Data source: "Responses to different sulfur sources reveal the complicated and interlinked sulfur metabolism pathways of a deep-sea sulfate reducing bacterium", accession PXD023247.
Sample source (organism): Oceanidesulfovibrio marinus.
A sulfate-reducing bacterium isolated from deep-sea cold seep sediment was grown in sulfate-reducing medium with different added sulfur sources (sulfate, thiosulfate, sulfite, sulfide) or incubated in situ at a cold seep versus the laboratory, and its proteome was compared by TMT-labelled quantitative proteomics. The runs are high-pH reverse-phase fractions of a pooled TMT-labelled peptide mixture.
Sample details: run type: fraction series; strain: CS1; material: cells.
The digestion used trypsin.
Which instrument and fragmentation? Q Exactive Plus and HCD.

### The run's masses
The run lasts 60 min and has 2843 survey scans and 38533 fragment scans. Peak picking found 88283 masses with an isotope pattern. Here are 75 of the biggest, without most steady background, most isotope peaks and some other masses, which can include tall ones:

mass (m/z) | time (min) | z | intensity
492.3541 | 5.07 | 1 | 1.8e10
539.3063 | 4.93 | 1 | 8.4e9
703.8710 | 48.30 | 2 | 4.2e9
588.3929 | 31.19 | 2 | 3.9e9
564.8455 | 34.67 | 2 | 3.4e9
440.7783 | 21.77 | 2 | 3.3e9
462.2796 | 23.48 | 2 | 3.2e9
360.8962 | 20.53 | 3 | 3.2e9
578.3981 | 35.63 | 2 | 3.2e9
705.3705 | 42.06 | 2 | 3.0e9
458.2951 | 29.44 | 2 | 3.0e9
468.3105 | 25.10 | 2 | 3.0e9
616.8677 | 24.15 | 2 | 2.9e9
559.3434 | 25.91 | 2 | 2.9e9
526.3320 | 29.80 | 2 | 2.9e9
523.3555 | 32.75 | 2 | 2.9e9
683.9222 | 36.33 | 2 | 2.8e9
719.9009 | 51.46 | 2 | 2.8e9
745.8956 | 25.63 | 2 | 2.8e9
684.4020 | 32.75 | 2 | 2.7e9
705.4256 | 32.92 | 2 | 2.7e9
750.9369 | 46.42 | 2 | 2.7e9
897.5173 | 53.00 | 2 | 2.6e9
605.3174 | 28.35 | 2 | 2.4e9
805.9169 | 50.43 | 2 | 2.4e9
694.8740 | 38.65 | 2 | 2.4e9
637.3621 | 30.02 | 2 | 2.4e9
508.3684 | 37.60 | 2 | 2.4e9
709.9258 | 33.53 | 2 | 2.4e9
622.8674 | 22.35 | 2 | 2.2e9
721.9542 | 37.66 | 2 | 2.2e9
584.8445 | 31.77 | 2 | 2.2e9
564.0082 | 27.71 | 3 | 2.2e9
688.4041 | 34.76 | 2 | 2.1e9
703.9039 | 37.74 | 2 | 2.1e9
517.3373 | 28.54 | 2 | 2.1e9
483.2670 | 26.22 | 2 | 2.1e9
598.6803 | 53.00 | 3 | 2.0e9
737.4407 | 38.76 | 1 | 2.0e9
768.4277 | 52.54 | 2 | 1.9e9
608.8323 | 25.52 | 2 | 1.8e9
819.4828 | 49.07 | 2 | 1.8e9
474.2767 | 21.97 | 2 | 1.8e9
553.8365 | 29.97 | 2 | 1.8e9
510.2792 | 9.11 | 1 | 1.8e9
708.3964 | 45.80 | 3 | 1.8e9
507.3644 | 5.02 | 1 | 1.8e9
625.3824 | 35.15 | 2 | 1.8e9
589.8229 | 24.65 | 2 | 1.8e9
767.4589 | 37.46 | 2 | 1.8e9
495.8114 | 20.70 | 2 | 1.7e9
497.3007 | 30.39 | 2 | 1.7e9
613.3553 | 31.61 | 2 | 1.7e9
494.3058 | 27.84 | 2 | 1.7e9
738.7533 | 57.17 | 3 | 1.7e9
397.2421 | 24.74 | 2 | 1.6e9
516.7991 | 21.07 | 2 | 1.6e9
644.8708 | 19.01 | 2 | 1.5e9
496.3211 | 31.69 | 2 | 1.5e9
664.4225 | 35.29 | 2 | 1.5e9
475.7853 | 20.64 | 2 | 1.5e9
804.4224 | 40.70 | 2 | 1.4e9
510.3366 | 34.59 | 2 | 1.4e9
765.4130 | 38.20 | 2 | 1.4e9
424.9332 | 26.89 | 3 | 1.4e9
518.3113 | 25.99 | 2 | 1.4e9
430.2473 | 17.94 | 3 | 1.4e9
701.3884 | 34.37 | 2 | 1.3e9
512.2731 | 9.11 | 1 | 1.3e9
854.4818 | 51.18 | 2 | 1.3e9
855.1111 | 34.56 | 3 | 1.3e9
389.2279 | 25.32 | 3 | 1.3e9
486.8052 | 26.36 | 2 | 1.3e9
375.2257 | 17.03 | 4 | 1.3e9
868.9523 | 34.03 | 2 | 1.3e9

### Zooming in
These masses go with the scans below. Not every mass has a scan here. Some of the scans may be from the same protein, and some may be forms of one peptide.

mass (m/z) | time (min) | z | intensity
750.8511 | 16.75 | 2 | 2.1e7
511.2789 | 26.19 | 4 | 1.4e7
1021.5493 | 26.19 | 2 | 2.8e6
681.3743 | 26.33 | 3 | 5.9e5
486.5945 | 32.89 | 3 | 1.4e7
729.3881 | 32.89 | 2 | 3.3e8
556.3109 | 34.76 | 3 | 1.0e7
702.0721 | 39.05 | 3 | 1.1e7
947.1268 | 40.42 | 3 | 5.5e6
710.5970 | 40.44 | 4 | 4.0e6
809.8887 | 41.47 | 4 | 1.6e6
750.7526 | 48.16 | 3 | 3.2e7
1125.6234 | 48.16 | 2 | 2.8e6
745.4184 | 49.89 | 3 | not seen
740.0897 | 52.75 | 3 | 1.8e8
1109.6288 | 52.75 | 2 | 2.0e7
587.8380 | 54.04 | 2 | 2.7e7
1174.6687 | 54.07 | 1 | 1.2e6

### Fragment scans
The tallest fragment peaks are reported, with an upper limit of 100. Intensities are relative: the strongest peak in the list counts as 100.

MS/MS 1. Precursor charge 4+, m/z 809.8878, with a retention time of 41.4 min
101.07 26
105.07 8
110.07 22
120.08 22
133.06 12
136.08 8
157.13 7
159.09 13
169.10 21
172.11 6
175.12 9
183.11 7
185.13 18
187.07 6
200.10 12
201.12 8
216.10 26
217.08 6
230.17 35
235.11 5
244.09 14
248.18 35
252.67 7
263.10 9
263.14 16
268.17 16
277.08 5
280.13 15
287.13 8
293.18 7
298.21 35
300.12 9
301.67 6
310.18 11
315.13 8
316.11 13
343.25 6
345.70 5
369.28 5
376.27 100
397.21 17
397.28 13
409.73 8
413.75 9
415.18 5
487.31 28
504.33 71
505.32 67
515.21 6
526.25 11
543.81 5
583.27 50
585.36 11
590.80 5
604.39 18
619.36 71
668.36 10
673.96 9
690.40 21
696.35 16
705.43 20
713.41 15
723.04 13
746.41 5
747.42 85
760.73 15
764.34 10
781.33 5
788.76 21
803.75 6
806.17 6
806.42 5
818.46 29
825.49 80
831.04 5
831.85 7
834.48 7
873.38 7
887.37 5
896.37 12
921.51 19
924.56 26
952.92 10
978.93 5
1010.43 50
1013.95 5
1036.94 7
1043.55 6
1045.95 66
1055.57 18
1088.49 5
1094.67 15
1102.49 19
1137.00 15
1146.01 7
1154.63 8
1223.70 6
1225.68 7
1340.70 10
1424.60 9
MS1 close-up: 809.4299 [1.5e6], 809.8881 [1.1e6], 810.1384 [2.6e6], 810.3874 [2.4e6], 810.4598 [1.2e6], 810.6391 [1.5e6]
Possible sequences: {"M[Oxidation]EPLRDDMWAYHTELDALSQAGADQK[TMT6plex]": 0.98}
From: Periplasmic heavy metal sensor (E8L03_14765, A0ABX6NHL0)
Annotation: y1 at 376.27; y5 at 747.42; y2 at 504.33; y3 at 619.36; b17 2+ at 1045.95; b16 2+ at 1010.43; tag ion at 230.17; y6 at 818.46; y2-NH3 at 487.31; imm. Q at 101.07; internal-SQ at 216.10; imm. H at 110.07; y4 at 690.40; b18 2+ at 1102.49; internal-AL at 185.13; b19-H2O 2+ at 1137.00; internal-DQ at 244.09; imm. W at 159.09; b14 2+ at 896.37; internal-QA at 200.10; y3 2+ at 310.18; b19 3+ at 764.34; b15 2+ at 952.92; b16 3+ at 673.96; b11 at 1424.60; y6 2+ at 409.73; internal-ADQ at 315.13; imm. Y at 136.08; internal-SQA at 287.13; internal-LS at 201.12; b19 2+ at 1146.01; b13 2+ at 831.85; internal-AL-CO at 157.13; b17-H2O 2+ at 1036.94; b7 at 873.38; internal-LS-H2O at 183.11; y2 2+ at 252.67; internal-DA at 187.07; internal-QA-CO at 172.11; y3-NH3 2+ at 301.67; b12 2+ at 781.33; b14-H2O 2+ at 887.37; b2 at 277.08; y4 2+ at 345.70; internal-AY at 235.11

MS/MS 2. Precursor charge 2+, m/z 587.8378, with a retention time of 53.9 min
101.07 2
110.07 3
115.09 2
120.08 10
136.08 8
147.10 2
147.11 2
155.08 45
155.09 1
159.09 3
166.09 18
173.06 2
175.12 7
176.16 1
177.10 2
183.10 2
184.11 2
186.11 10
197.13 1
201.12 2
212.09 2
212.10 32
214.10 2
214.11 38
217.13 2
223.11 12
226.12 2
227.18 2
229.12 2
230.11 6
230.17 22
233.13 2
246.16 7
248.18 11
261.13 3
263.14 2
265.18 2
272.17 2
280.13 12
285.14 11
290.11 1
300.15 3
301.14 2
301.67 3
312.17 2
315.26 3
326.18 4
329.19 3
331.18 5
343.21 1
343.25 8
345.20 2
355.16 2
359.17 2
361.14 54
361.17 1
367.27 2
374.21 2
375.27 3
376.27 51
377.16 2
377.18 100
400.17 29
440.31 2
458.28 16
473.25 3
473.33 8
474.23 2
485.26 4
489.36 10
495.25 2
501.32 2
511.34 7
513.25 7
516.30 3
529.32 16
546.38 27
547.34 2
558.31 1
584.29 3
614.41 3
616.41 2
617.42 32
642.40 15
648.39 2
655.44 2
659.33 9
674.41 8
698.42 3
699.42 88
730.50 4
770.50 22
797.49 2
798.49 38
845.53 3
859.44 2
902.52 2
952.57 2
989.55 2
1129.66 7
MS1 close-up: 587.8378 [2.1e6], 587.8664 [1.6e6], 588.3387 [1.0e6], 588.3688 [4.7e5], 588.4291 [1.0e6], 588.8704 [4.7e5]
Possible sequences: {"[TMT6plex]-LDAIGVPGGF": 0.99}
From: Periplasmic heavy metal sensor (E8L03_14765, A0ABX6NHL0)
Annotation: y4 at 377.18; b5 at 699.42; b6 at 798.49; internal-PGG at 212.10; tag ion at 230.17; a6 at 770.50; y1 at 166.09; b3 at 529.32; b2 at 458.28; b4 at 642.40; y2 at 223.11; y3 at 280.13; imm. F at 120.08; b1 at 343.25; a4 at 614.41; a1 at 315.26; internal-DAI at 300.15; a3 at 501.32; b8 at 952.57; y4-H2O at 359.17

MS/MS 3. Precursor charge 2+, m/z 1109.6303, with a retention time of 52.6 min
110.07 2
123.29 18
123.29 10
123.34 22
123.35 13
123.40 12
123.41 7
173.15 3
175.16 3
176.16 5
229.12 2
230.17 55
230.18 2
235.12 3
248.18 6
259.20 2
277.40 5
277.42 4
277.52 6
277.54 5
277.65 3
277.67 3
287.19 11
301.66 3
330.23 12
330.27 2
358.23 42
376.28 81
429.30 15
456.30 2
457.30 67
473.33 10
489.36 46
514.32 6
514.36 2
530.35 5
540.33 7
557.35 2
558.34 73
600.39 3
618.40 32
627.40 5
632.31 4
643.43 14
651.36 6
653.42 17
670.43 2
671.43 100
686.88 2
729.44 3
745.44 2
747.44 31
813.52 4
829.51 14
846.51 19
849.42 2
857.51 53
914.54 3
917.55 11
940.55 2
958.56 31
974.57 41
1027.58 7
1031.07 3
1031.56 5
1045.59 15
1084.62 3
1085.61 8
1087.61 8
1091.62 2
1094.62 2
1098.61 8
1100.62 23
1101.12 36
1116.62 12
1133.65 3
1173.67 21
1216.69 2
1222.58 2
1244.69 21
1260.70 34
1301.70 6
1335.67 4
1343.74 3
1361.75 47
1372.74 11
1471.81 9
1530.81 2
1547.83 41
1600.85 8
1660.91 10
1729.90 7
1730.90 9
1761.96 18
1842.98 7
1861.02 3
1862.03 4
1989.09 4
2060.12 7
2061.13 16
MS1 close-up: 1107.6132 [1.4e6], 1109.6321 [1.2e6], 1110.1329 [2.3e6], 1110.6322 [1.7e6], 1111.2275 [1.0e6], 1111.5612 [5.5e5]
Possible sequences: {"[TMT6plex]-GAVTLWTSAQGAVEELK[TMT6plex]": 0.99}
From: YtxH domain-containing protein (DQK91_01185, A0A6P1ZMK9)
Annotation: b5 at 671.43; y1 at 376.28; b4 at 558.34; b3 at 457.30; tag ion at 230.17; b6 at 857.51; y11 at 1361.75; y2 at 489.36; b2 at 358.23; y7 at 974.57; y12 at 1547.83; p-NH3 2+ at 1101.12; y10 at 1260.70; y3 at 618.40; y4 at 747.44; b7 at 958.56; p-H2O 2+ at 1100.62; y9 at 1173.67; b10 at 1244.69; y5 at 846.51; y14 at 1761.96; b5-H2O at 653.42; b8 at 1045.59; a3 at 429.30; a5 at 643.43; a6 at 829.51; b9 at 1116.62; a2 at 330.23; y6 at 917.55; b12 at 1372.74; b1 at 287.19; y13 at 1660.91; b13 at 1471.81; b15 13C at 1730.90; y8-NH3 at 1085.61; b14 at 1600.85; b9-H2O at 1098.61; b8-H2O at 1027.58; b15 at 1729.90; b16 at 1842.98; b4-H2O at 540.33; b11 at 1301.70; a4 at 530.35; y15 13C at 1862.03; y15 at 1861.02; y4-H2O at 729.44; y11-H2O at 1343.74; y3-H2O at 600.39; y8-H2O at 1084.62; b7-H2O at 940.55; a1 at 259.20; a10 at 1216.69; internal-VE at 229.12

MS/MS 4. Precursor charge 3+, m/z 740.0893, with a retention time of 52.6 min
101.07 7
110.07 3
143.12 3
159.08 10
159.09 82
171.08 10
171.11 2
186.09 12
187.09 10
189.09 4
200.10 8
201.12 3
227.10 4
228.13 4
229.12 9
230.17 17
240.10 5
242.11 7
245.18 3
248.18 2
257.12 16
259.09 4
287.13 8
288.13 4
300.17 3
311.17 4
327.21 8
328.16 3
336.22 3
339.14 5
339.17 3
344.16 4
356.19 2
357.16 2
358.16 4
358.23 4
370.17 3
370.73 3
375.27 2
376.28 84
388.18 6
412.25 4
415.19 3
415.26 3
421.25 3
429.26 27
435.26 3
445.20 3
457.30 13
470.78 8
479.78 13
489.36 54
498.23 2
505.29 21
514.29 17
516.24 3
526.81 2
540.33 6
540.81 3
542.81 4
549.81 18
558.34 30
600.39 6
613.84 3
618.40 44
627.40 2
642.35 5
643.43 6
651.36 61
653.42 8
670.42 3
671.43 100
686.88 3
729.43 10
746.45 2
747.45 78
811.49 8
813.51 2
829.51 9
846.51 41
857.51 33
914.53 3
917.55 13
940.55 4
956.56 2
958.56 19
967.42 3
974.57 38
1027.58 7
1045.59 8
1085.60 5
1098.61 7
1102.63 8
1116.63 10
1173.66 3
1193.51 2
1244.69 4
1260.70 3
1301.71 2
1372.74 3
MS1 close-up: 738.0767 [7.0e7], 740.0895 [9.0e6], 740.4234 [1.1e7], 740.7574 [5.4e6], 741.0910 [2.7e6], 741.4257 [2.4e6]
The same neutral mass as scan 3, in a different charge state and at about the same time. Recurring here: scan 3's y2, y3, y4, y5, y6, y7, y9 and y10.
Possible sequences: {"[TMT6plex]-GAVTLWTSAQGAVEELK[TMT6plex]": 0.99}
From: YtxH domain-containing protein (DQK91_01185, A0A6P1ZMK9)
Annotation: b5 at 671.43; y1 at 376.28; imm. W at 159.09; y4 at 747.45; y2 at 489.36; y3 at 618.40; y5 at 846.51; y7 at 974.57; b6 at 857.51; b4 at 558.34; b7 at 958.56; tag ion at 230.17; internal-AQG at 257.12; b3 at 457.30; y6 at 917.55; internal-QG at 186.09; y4-H2O at 729.43; internal-TS-H2O at 171.08; internal-SA at 159.08; b9 at 1116.63; internal-VE at 229.12; b5-H2O at 653.42; b8 at 1045.59; y8 at 1102.63; internal-AQ at 200.10; internal-SAQ at 287.13; b8-H2O at 1027.58; b9-H2O at 1098.61; imm. Q at 101.07; internal-TSAQ at 388.18; a5 at 643.43; y3-H2O at 600.39; b4-H2O at 540.33; y8-NH3 at 1085.60; b10 at 1244.69; internal-EE at 259.09; b7-H2O at 940.55; internal-SAQG at 344.16; internal-TS at 189.09; internal-VEE at 358.16; y8-H2O 2+ at 542.81; internal-GAV at 228.13; b2 at 358.23; internal-WT at 288.13; internal-AV-CO at 143.12; y9 at 1173.66; internal-VT at 201.12; y10 at 1260.70; b12 at 1372.74; internal-LW at 300.17; internal-AQGA at 328.16; y2 2+ at 245.18; internal-QGAV at 356.19; b11 at 1301.71; internal-AV at 171.11; y7-H2O at 956.56

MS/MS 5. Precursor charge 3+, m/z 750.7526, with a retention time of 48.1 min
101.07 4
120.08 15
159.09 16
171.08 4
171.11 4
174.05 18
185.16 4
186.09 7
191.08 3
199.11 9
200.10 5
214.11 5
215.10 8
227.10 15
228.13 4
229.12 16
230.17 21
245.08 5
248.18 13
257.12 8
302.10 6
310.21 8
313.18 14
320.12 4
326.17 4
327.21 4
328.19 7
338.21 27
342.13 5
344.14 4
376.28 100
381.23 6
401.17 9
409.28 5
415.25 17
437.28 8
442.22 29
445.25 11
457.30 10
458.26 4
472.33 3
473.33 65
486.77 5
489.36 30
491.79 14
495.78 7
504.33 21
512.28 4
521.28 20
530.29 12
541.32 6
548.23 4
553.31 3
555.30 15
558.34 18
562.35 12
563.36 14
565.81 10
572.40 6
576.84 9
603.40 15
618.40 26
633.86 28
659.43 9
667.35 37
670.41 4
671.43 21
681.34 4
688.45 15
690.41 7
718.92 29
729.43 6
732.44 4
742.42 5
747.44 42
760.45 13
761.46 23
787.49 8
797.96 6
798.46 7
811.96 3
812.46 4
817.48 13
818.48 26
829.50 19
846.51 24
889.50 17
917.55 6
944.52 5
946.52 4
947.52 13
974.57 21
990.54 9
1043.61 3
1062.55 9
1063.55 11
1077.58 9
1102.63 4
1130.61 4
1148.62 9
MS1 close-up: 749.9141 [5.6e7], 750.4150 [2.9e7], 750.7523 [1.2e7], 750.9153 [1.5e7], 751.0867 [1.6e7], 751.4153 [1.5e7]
Compared with scan 4, this peptide measures about 31.99 Da heavier. Shared peaks include scan 4's y1, y2, y3, y4, y5, y6, y7 and y8. Shifted by that mass: that scan's b6 to 889.50, b7 to 990.54, b8 to 1077.58, b9 to 1148.62.
Possible sequences: {"[TMT6plex]-GAVTLW[Dioxidation]TSAQGAVEELK[TMT6plex]": 0.90}
From: YtxH domain-containing protein (DQK91_01185, A0A6P1ZMK9)
Annotation: y1 at 376.28; y4 at 747.44; y2 at 489.36; y3 at 618.40; y5 at 846.51; y7 at 974.57; tag ion at 230.17; b5 at 671.43; b4 at 558.34; b6 at 889.50; imm. W at 159.09; b3 at 457.30; b8 at 1077.58; b9 at 1148.62; b7 at 990.54; internal-AQG at 257.12; y6 at 917.55; y4-H2O at 729.43; y8 at 1102.63; imm. Q at 101.07; b9-H2O at 1130.61; internal-GAV at 228.13

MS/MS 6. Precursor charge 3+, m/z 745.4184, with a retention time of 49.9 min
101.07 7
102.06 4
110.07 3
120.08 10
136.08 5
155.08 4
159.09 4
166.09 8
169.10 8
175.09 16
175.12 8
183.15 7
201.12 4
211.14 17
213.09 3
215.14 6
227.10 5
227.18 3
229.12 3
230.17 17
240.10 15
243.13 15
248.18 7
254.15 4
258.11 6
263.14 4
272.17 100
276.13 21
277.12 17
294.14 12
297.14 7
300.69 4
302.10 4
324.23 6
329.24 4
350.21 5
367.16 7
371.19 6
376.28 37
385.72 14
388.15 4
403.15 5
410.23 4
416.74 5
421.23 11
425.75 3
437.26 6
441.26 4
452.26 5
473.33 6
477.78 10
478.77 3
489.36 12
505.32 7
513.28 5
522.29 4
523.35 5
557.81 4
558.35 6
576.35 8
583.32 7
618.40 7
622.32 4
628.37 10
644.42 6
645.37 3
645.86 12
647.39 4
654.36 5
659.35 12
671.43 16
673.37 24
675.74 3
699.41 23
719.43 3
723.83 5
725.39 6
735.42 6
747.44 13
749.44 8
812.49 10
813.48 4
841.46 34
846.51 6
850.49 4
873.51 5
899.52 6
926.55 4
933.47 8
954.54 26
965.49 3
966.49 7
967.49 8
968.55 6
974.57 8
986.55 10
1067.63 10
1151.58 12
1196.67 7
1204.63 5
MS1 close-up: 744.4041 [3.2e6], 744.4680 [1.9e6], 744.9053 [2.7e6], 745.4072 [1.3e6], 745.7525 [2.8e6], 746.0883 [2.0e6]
Possible sequences: {"[TMT6plex]-GAVTLW[Oxidation]TSAQGAVEELK[TMT6plex]": 0.40}
From: YtxH domain-containing protein (DQK91_01185, A0A6P1ZMK9), if the peptide is right
Annotation: y1 at 376.28; tag ion at 230.17; b5 at 671.43; y4 at 747.44; y2 at 489.36; y3 at 618.40; imm. Q at 101.07; y5 at 846.51; b4 at 558.35; b6 at 873.51; imm. W at 159.09; imm. E at 102.06

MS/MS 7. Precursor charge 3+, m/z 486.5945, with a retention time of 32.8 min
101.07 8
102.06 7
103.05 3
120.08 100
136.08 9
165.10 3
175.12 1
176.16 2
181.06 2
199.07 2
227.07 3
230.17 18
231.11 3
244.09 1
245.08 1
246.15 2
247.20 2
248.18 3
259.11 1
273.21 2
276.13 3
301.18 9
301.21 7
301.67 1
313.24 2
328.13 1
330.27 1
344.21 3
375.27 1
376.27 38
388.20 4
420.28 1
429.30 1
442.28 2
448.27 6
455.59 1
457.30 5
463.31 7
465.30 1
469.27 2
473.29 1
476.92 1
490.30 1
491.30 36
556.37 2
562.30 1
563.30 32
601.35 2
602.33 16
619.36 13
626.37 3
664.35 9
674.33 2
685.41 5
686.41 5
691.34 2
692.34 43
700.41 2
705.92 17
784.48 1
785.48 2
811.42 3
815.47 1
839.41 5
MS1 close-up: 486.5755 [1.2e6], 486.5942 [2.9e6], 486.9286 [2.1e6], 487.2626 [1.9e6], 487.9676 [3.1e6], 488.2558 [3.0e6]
Possible sequences: {"[TMT6plex]-AFDEFQDK[TMT6plex]": 0.99}
From: Periplasmic heavy metal sensor (E8L03_14765, A0ABX6NHL0)
Annotation: imm. F at 120.08; b4 at 692.34; y1 at 376.27; y2 at 491.30; b3 at 563.30; tag ion at 230.17; y3-NH3 at 602.33; y3 at 619.36; y3-H2O 2+ at 301.18; a4 at 664.35; imm. Q at 101.07; b1 at 301.21; imm. E at 102.06; b2 at 448.27; b5 at 839.41; internal-DE-H2O at 227.07; a5 at 811.42; internal-FQ at 276.13; a1 at 273.21; y2 2+ at 246.15; y3-H2O at 601.35; b4-H2O at 674.33; internal-QD at 244.09; y2-H2O at 473.29; internal-DE at 245.08; a2 at 420.28; y3-NH3 2+ at 301.67

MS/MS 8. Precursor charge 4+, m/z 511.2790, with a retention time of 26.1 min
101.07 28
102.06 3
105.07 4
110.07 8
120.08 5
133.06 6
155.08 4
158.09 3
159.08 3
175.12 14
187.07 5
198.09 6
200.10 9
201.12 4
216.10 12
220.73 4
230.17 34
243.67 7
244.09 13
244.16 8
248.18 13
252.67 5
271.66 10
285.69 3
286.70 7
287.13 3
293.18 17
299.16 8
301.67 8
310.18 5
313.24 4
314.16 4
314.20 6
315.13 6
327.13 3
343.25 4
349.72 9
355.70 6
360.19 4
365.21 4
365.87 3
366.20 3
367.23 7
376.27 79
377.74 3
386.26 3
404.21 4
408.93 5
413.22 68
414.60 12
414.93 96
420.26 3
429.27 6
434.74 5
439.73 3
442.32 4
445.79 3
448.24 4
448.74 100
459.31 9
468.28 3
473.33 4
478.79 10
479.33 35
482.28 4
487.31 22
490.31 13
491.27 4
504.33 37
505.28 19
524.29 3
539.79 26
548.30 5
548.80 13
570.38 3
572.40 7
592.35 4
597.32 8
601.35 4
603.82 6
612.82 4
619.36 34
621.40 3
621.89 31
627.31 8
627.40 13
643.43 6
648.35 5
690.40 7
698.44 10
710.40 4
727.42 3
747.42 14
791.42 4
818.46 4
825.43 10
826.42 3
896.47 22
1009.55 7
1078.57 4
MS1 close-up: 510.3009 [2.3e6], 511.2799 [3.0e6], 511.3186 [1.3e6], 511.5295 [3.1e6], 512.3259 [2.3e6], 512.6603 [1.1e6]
Relative to scan 1, this peptide measures about 1194.44 Da lighter. The peaks in common include scan 1's y1, y2, y2 2+, y3, y3 2+, y4, y5 and y6. Moved by the same mass, divided by the ion's charge: scan 1's b14 2+ to 299.16 (b3 2+ here), b15 2+ to 355.70 (b4 2+ here), b16 2+ to 413.22 (b5 2+ here), b17 2+ to 448.74 (b6 2+ here), b18 2+ to 505.28 (b7 2+ here).
Possible sequences: {"[TMT6plex]-HTELDALSQAGADQK[TMT6plex]": 0.99}
From: Periplasmic heavy metal sensor (E8L03_14765, A0ABX6NHL0)
Annotation: b6 2+ at 448.74; y1 at 376.27; b5 2+ at 413.22; y2 at 504.33; tag ion at 230.17; y3 at 619.36; imm. Q at 101.07; b8-H2O 2+ at 539.79; b6 at 896.47; y2-NH3 at 487.31; b7 2+ at 505.28; y5 at 747.42; internal-DQ at 244.09; b8 2+ at 548.80; internal-SQ at 216.10; b5 at 825.43; internal-QA at 200.10; y3-NH3 2+ at 301.67; b3 at 597.32; y2-NH3 2+ at 244.16; b3 2+ at 299.16; imm. H at 110.07; y4 at 690.40; b7 at 1009.55; b1 at 367.23; b9-H2O 2+ at 603.82; b4 2+ at 355.70; internal-ADQ at 315.13; internal-SQ-H2O at 198.09; y2 2+ at 252.67; internal-DA at 187.07; b10 2+ at 648.35; y3 2+ at 310.18; y6 at 818.46; b8-H2O at 1078.57; y3-H2O at 601.35; b4 at 710.40; b5-H2O 2+ at 404.21; y5-H2O 2+ at 365.21; b9 2+ at 612.82; internal-LS at 201.12; imm. E at 102.06; b6-H2O 2+ at 439.73; internal-SQA at 287.13; b2 at 468.28; internal-DA-CO at 159.08

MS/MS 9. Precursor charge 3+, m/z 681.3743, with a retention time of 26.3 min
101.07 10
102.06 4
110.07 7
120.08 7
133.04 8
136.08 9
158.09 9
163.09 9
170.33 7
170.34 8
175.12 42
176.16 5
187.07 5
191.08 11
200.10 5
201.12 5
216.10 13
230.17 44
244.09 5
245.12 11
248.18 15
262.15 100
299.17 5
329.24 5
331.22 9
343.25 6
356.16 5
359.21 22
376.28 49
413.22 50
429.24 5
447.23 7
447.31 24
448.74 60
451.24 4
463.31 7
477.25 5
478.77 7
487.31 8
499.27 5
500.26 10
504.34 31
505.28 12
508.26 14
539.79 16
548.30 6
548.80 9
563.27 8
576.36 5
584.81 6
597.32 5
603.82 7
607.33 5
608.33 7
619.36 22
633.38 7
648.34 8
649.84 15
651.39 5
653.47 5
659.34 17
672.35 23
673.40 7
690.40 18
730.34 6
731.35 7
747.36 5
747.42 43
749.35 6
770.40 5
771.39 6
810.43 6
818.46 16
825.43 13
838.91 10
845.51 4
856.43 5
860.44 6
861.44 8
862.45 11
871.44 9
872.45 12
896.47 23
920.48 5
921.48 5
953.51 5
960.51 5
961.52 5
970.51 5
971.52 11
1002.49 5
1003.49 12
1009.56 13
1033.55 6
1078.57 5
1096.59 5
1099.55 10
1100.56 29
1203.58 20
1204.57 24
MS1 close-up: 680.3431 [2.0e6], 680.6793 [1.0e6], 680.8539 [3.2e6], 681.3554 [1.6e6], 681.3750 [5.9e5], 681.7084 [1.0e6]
Same neutral mass as scan 8, in a different charge state and at about the same time. Shared peaks include that scan's b8 2+, b10 2+, y1, y2, y3, y4, y5 and y6.
Possible sequences: {"[TMT6plex]-HTELDALSQAGADQK[TMT6plex]": 0.90}
From: Periplasmic heavy metal sensor (E8L03_14765, A0ABX6NHL0)
Annotation: b6 2+ at 448.74; b5 2+ at 413.22; y1 at 376.28; tag ion at 230.17; y5 at 747.42; y2 at 504.34; b6 at 896.47; y3 at 619.36; y4 at 690.40; y6 at 818.46; b8-H2O 2+ at 539.79; b5 at 825.43; b7 at 1009.56; b7 2+ at 505.28; imm. Q at 101.07; b8 2+ at 548.80; b10 2+ at 648.34; y2-NH3 at 487.31; b9-H2O 2+ at 603.82; imm. H at 110.07; y8 at 1033.55; b3 at 597.32; b8-H2O at 1078.57; internal-GAD at 244.09; internal-AGA at 200.10; b3 2+ at 299.17; b8 at 1096.59; imm. E at 102.06

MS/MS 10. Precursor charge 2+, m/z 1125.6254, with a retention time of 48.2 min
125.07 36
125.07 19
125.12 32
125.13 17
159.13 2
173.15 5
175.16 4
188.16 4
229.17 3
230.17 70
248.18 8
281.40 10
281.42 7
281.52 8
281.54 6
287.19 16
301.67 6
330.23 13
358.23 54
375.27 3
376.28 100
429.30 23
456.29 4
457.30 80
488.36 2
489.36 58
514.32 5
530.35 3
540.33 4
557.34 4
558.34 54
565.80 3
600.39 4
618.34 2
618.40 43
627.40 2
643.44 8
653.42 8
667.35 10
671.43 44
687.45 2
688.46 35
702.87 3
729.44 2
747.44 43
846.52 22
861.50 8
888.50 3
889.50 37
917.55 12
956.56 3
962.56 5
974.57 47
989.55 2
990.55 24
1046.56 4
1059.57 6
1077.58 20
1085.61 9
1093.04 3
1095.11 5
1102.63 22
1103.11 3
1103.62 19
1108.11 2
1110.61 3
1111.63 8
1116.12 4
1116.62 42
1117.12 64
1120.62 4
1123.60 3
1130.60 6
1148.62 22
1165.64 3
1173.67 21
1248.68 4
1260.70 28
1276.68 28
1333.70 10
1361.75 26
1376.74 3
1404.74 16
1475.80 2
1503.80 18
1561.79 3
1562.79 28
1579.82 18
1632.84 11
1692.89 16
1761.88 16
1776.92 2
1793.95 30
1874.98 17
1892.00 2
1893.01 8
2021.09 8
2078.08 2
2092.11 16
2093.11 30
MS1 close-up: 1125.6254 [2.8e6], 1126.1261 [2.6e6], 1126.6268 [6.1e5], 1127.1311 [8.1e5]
The same neutral mass as scan 5, at another charge and at about the same time. Recurring here: scan 5's y1, y2, y3, y4, y5, y6, y7 and y8.
Possible sequences: {"[TMT6plex]-GAVTLW[Dioxidation]TSAQGAVEELK[TMT6plex]": 0.90}
From: YtxH domain-containing protein (DQK91_01185, A0A6P1ZMK9)
Annotation: y1 at 376.28; b3 at 457.30; tag ion at 230.17; p-NH3 2+ at 1117.12; y2 at 489.36; b2 at 358.23; b4 at 558.34; y7 at 974.57; b5 at 671.43; y3 at 618.40; y4 at 747.44; p-H2O 2+ at 1116.62; b6 at 889.50; y14 at 1793.95; b10 at 1276.68; y10 at 1260.70; y12-NH3 at 1562.79; y11 at 1361.75; b7 at 990.55; a3 at 429.30; b9 at 1148.62; y5 at 846.52; y8 at 1102.63; y9 at 1173.67; b8 at 1077.58; b13 at 1503.80; y12 at 1579.82; b16 at 1874.98; b15 at 1761.88; b12 at 1404.74; y13 at 1692.89; b1 at 287.19; a2 at 330.23; y6 at 917.55; b14 at 1632.84; b11 at 1333.70; y15 at 1893.01; b5-H2O at 653.42; a6 at 861.50; a5 at 643.44; b8-H2O at 1059.57; b9-H2O at 1130.60; a7 at 962.56; b4-H2O at 540.33; y3-H2O at 600.39; a10 at 1248.68; a9 at 1120.62; y7-H2O at 956.56; y12-H2O at 1561.79; a12 at 1376.74; a4 at 530.35; a13 at 1475.80; y4-H2O at 729.44; y14-NH3 at 1776.92

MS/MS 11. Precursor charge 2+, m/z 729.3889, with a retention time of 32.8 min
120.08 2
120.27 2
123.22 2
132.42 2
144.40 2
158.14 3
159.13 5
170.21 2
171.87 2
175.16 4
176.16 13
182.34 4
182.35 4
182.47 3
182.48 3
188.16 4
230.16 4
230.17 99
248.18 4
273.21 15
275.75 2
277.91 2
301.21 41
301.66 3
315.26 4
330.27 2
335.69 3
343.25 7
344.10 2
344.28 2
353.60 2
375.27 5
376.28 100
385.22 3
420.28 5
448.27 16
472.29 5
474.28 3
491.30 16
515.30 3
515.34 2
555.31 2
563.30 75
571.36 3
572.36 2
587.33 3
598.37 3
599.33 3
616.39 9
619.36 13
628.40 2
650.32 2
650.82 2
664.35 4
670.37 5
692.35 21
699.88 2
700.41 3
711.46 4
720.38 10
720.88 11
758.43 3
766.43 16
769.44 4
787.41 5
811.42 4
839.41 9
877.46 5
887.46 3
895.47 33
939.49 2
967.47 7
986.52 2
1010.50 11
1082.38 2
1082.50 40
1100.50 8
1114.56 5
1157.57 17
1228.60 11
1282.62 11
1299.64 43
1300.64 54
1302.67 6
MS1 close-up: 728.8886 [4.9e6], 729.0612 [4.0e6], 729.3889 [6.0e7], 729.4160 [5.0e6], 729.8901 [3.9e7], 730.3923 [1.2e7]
The same neutral mass as scan 7, in a different charge state and at about the same time. Shared peaks include that scan's b1, b2, b3, b4, b5, y1, y2 and y3.
Possible sequences: {"[TMT6plex]-AFDEFQDK[TMT6plex]": 0.99}
From: Periplasmic heavy metal sensor (E8L03_14765, A0ABX6NHL0)
Annotation: y1 at 376.28; tag ion at 230.17; b3 at 563.30; b1 at 301.21; b7 at 1082.50; y5 at 895.47; b4 at 692.35; y7 at 1157.57; y4 at 766.43; y2 at 491.30; b2 at 448.27; a1 at 273.21; y3 at 619.36; y6 at 1010.50; p-NH3 2+ at 720.88; p-H2O 2+ at 720.38; b5 at 839.41; b6 at 967.47; y5-H2O at 877.46; a2 at 420.28; a5 at 811.42; a4 at 664.35; y2-NH3 at 474.28; imm. F at 120.08

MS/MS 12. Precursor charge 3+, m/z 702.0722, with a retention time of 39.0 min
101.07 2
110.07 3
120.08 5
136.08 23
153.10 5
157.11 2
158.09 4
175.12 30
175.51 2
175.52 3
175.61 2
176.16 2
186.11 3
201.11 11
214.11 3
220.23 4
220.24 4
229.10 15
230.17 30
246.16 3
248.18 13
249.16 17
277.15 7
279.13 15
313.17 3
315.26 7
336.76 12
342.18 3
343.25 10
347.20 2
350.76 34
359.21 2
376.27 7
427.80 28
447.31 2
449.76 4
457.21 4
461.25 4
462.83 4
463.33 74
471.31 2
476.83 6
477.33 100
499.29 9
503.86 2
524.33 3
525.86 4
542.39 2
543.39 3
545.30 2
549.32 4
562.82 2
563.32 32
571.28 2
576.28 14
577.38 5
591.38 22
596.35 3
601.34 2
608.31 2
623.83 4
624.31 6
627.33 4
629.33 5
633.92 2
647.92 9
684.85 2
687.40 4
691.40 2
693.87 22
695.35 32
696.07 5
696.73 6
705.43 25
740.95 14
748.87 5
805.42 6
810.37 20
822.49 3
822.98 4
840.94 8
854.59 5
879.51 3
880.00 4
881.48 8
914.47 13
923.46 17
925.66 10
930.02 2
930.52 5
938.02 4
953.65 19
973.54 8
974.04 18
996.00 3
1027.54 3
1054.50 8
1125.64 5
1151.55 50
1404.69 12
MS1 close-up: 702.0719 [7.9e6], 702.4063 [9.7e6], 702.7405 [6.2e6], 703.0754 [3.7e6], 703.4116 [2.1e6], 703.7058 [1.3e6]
Possible sequences: {"[TMT6plex]-IK[TMT6plex]PGVPMIDAYNTAR": 0.99}
From: Aminopeptidase P family protein (E8L03_18270, A0ABX6NJI9)
Annotation: b5 2+ at 477.33; y10 at 1151.55; b2 2+ at 350.76; y6 at 695.35; y1 at 175.12; tag ion at 230.17; b4 2+ at 427.80; b9 2+ at 705.43; imm. Y at 136.08; b7 2+ at 591.38; y7 at 810.37; b5 at 953.65; y8 at 923.46; internal-PM at 229.10; y10 2+ at 576.28; b10 2+ at 740.95; y13 at 1404.69; internal-PM-CO at 201.11; a5 at 925.66; b1 at 343.25; b8 2+ at 647.92; y9 at 1054.50; y14 2+ at 881.48; a1 at 315.26; y5 at 624.31; b4 at 854.59; p-H2O 3+ at 696.07; y1-NH3 at 158.09; internal-PMID at 457.21; b11 2+ 13C at 822.98; b12 2+ 13C at 880.00; b6 2+ at 525.86; y4 at 461.25; b12 2+ at 879.51; b11 2+ at 822.49; internal-PMI at 342.18; y2 at 246.16; y3 at 347.20; y1-H2O at 157.11; b13 2+ at 930.02

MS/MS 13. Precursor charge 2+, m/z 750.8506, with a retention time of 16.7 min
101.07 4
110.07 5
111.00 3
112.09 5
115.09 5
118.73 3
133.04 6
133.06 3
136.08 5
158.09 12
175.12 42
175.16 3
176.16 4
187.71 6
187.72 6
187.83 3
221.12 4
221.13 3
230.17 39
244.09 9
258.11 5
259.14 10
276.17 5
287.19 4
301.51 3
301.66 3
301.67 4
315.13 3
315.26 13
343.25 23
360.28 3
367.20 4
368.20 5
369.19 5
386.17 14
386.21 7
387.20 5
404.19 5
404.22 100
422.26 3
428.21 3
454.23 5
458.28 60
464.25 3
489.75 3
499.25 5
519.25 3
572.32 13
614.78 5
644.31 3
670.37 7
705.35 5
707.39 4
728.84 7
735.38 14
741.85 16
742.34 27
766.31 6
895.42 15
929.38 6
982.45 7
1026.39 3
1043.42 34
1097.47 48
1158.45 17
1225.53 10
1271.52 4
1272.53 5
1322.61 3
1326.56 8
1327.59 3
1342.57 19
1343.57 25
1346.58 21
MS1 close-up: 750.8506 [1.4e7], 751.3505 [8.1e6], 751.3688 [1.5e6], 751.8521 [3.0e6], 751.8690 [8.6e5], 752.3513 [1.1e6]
Possible sequences: {"[TMT6plex]-LDNYC[Carbamidomethyl]SDQTR": 0.99}
From: Aminopeptidase P family protein (E8L03_18270, A0ABX6NJI9)
Annotation: y3 at 404.22; b2 at 458.28; b7 at 1097.47; y1 at 175.12; tag ion at 230.17; y8 at 1043.42; p-NH3 2+ at 742.34; b1 at 343.25; y9 at 1158.45; p-H2O 2+ at 741.85; b5 at 895.42; b4 at 735.38; b3 at 572.32; a1 at 315.26; y1-NH3 at 158.09; b8 at 1225.53; y2-NH3 at 259.14; internal-DQ at 244.09; y3-H2O at 386.21; b6 at 982.45; y7 at 929.38; imm. C(cam) at 133.04; y6 at 766.31; y2 at 276.17; imm. Y at 136.08; y3-NH3 at 387.20; imm. R-NH3 at 112.09; imm. Q at 101.07; a4 at 707.39; y8-NH3 at 1026.39; y4 at 519.25

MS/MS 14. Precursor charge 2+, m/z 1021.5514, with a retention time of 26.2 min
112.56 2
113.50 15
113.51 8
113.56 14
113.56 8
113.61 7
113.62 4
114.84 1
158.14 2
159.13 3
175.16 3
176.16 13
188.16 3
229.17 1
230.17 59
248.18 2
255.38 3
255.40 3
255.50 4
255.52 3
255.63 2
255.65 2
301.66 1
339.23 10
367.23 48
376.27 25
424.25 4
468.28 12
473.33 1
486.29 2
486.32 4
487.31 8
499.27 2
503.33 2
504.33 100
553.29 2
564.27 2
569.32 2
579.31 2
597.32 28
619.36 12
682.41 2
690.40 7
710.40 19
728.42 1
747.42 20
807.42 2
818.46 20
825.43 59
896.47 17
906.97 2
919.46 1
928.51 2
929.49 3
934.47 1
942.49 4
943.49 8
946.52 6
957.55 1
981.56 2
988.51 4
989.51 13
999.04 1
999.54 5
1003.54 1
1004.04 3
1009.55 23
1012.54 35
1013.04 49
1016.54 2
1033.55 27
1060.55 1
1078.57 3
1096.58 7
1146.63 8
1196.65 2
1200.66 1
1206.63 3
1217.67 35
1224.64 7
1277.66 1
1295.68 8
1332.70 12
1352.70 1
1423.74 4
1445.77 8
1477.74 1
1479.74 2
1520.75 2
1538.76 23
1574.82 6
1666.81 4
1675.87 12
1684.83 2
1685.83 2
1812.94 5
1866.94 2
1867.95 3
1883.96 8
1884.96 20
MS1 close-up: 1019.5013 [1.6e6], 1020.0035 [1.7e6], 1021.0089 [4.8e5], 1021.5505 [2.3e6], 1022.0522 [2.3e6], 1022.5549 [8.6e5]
Same neutral mass as scan 8, in a different charge state and at about the same time. The peaks in common include scan 8's b6, b7, y1, y2, y3, y4, y5 and y6.
Possible sequences: {"[TMT6plex]-HTELDALSQAGADQK[TMT6plex]": 0.99}
From: Periplasmic heavy metal sensor (E8L03_14765, A0ABX6NHL0)
Annotation: y2 at 504.33; tag ion at 230.17; b5 at 825.43; p-NH3 2+ at 1013.04; b1 at 367.23; y10 at 1217.67; p-H2O 2+ at 1012.54; b3 at 597.32; y8 at 1033.55; y1 at 376.27; b13 at 1538.76; b7 at 1009.55; y6 at 818.46; y5 at 747.42; b4 at 710.40; b6 at 896.47; b2 at 468.28; y3 at 619.36; y11 at 1332.70; y14 at 1675.87; a1 at 339.23; y9 at 1146.63; y12 at 1445.77; b10 at 1295.68; y2-NH3 at 487.31; b9 at 1224.64; b8 at 1096.58; y4 at 690.40; y13 at 1574.82; y7 at 946.52; b12 at 1423.74; b14 at 1666.81; y2-H2O at 486.32; b9-H2O at 1206.63; y7-NH3 at 929.49; b8-H2O at 1078.57; a7 at 981.56; b5-H2O at 807.42; b13-H2O at 1520.75; a3 at 569.32; a4 at 682.41; a9 at 1196.65; y7-H2O at 928.51; b3-H2O at 579.31; b10-H2O at 1277.66; b11 at 1352.70

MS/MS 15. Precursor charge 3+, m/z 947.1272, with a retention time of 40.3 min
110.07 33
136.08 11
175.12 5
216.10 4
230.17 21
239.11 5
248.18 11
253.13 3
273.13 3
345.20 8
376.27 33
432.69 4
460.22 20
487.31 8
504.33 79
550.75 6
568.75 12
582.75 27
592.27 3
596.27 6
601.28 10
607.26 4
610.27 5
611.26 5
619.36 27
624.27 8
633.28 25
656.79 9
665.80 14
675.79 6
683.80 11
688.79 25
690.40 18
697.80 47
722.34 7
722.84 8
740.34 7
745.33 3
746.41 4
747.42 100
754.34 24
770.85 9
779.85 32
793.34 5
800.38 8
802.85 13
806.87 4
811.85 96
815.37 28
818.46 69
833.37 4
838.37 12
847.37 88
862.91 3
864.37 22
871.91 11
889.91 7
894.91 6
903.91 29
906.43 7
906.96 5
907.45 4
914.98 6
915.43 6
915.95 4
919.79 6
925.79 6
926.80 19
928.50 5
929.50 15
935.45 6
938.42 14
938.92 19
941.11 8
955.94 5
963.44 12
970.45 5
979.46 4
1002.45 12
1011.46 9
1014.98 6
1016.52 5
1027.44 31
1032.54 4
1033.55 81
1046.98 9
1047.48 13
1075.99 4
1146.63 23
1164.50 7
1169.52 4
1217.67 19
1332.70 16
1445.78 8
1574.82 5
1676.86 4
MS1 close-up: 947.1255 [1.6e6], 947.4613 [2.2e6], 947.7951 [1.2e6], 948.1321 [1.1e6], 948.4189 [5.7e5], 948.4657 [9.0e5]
Compared with scan 1, the neutral mass is about 397.16 Da lighter. Shared peaks include that scan's y1, y2, y3, y4, y5 and y6. Moved by the same mass, divided by the ion's charge: scan 1's b11 to 1027.44 (b6 here), b12 2+ to 582.75 (b7 2+ here), b13 2+ to 633.28 (b8 2+ here), b14 2+ to 697.80 (b9 2+ here), b15 2+ to 754.34 (b10 2+ here).
Possible sequences: {"[TMT6plex]-DDM[Oxidation]WAYHTELDALSQAGADQK[TMT6plex]": 0.99}
From: Periplasmic heavy metal sensor (E8L03_14765, A0ABX6NHL0)
Annotation: y5 at 747.42; b11 2+ at 811.85; b12 2+ at 847.37; y8 at 1033.55; y2 at 504.33; y6 at 818.46; b9 2+ at 697.80; y1 at 376.27; imm. H at 110.07; b6 at 1027.44; b13 2+ at 903.91; y3 at 619.36; b7 2+ at 582.75; b8 2+ at 633.28; b9-H2O 2+ at 688.79; b10 2+ at 754.34; y9 at 1146.63; b5 at 864.37; tag ion at 230.17; b2 at 460.22; y10 at 1217.67; b14-H2O 2+ 13C at 938.92; y4 at 690.40; y11 at 1332.70; y7-NH3 at 929.50; b14-H2O 2+ at 938.42; b11-H2O 2+ at 802.85; b16 2+ 13C at 1047.48; b15-H2O 2+ at 1002.45; b12-H2O 2+ at 838.37; b6-CH4SO at 963.44; imm. Y at 136.08; b15 2+ at 1011.46; b16 2+ at 1046.98; y2-NH3 at 487.31; b5-CH4SO at 800.38; p-H2O 3+ at 941.11; b8-H2O 2+ at 624.27; b1 at 345.20; y12 at 1445.78; b7 at 1164.50; p-CH4SO 3+ at 925.79; b13-H2O 2+ at 894.91; y8-NH3 at 1016.52; internal-HT at 239.11; y7-H2O at 928.50; y13 at 1574.82; b4 at 793.34; internal-SQ at 216.10; b3 at 607.26; b10-H2O 2+ at 745.33

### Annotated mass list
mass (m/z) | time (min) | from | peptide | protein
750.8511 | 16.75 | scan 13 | [TMT6plex]-LDNYC[Carbamidomethyl]SDQTR | Aminopeptidase P family protein (A0ABX6NJI9)
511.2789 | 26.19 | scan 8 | [TMT6plex]-HTELDALSQAGADQK[TMT6plex] | Periplasmic heavy metal sensor (A0ABX6NHL0)
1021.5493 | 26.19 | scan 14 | [TMT6plex]-HTELDALSQAGADQK[TMT6plex] | Periplasmic heavy metal sensor (A0ABX6NHL0)
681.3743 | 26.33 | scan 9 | [TMT6plex]-HTELDALSQAGADQK[TMT6plex] | Periplasmic heavy metal sensor (A0ABX6NHL0)
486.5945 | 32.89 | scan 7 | [TMT6plex]-AFDEFQDK[TMT6plex] | Periplasmic heavy metal sensor (A0ABX6NHL0)
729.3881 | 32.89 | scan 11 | [TMT6plex]-AFDEFQDK[TMT6plex] | Periplasmic heavy metal sensor (A0ABX6NHL0)
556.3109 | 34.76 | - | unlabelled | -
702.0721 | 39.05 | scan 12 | [TMT6plex]-IK[TMT6plex]PGVPMIDAYNTAR | Aminopeptidase P family protein (A0ABX6NJI9)
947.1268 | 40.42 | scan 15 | [TMT6plex]-DDM[Oxidation]WAYHTELDALSQAGADQK[TMT6plex] | Periplasmic heavy metal sensor (A0ABX6NHL0)
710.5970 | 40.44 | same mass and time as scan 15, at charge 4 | [TMT6plex]-DDM[Oxidation]WAYHTELDALSQAGADQK[TMT6plex] | Periplasmic heavy metal sensor (A0ABX6NHL0)
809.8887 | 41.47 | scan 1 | M[Oxidation]EPLRDDMWAYHTELDALSQAGADQK[TMT6plex] | Periplasmic heavy metal sensor (A0ABX6NHL0)
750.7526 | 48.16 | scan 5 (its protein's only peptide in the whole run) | [TMT6plex]-GAVTLW[Dioxidation]TSAQGAVEELK[TMT6plex] | YtxH domain-containing protein (A0A6P1ZMK9) (rests on one peptide)
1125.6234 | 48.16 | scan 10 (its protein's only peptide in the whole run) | [TMT6plex]-GAVTLW[Dioxidation]TSAQGAVEELK[TMT6plex] | YtxH domain-containing protein (A0A6P1ZMK9) (rests on one peptide)
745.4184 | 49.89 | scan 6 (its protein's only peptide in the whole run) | [TMT6plex]-GAVTLW[Oxidation]TSAQGAVEELK[TMT6plex] (only a guess) | YtxH domain-containing protein (A0A6P1ZMK9), if the peptide is right (rests on one peptide)
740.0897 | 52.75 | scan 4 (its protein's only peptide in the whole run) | [TMT6plex]-GAVTLWTSAQGAVEELK[TMT6plex] | YtxH domain-containing protein (A0A6P1ZMK9) (rests on one peptide)
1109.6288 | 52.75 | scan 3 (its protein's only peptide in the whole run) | [TMT6plex]-GAVTLWTSAQGAVEELK[TMT6plex] | YtxH domain-containing protein (A0A6P1ZMK9) (rests on one peptide)
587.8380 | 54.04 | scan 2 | [TMT6plex]-LDAIGVPGGF | Periplasmic heavy metal sensor (A0ABX6NHL0)
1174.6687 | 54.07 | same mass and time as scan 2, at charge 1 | [TMT6plex]-LDAIGVPGGF | Periplasmic heavy metal sensor (A0ABX6NHL0)

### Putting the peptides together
- Scans 1, 2, 7, 8, 9, 11, 14 and 15: 5 peptides of Periplasmic heavy metal sensor (E8L03_14765, A0ABX6NHL0). These scans cover residues 59-92 and 119-128 of its 195 residues.
- Scans 12 and 13: 2 peptides of Aminopeptidase P family protein (E8L03_18270, A0ABX6NJI9). These scans cover residues 232-241 and 271-285 of its 359 residues.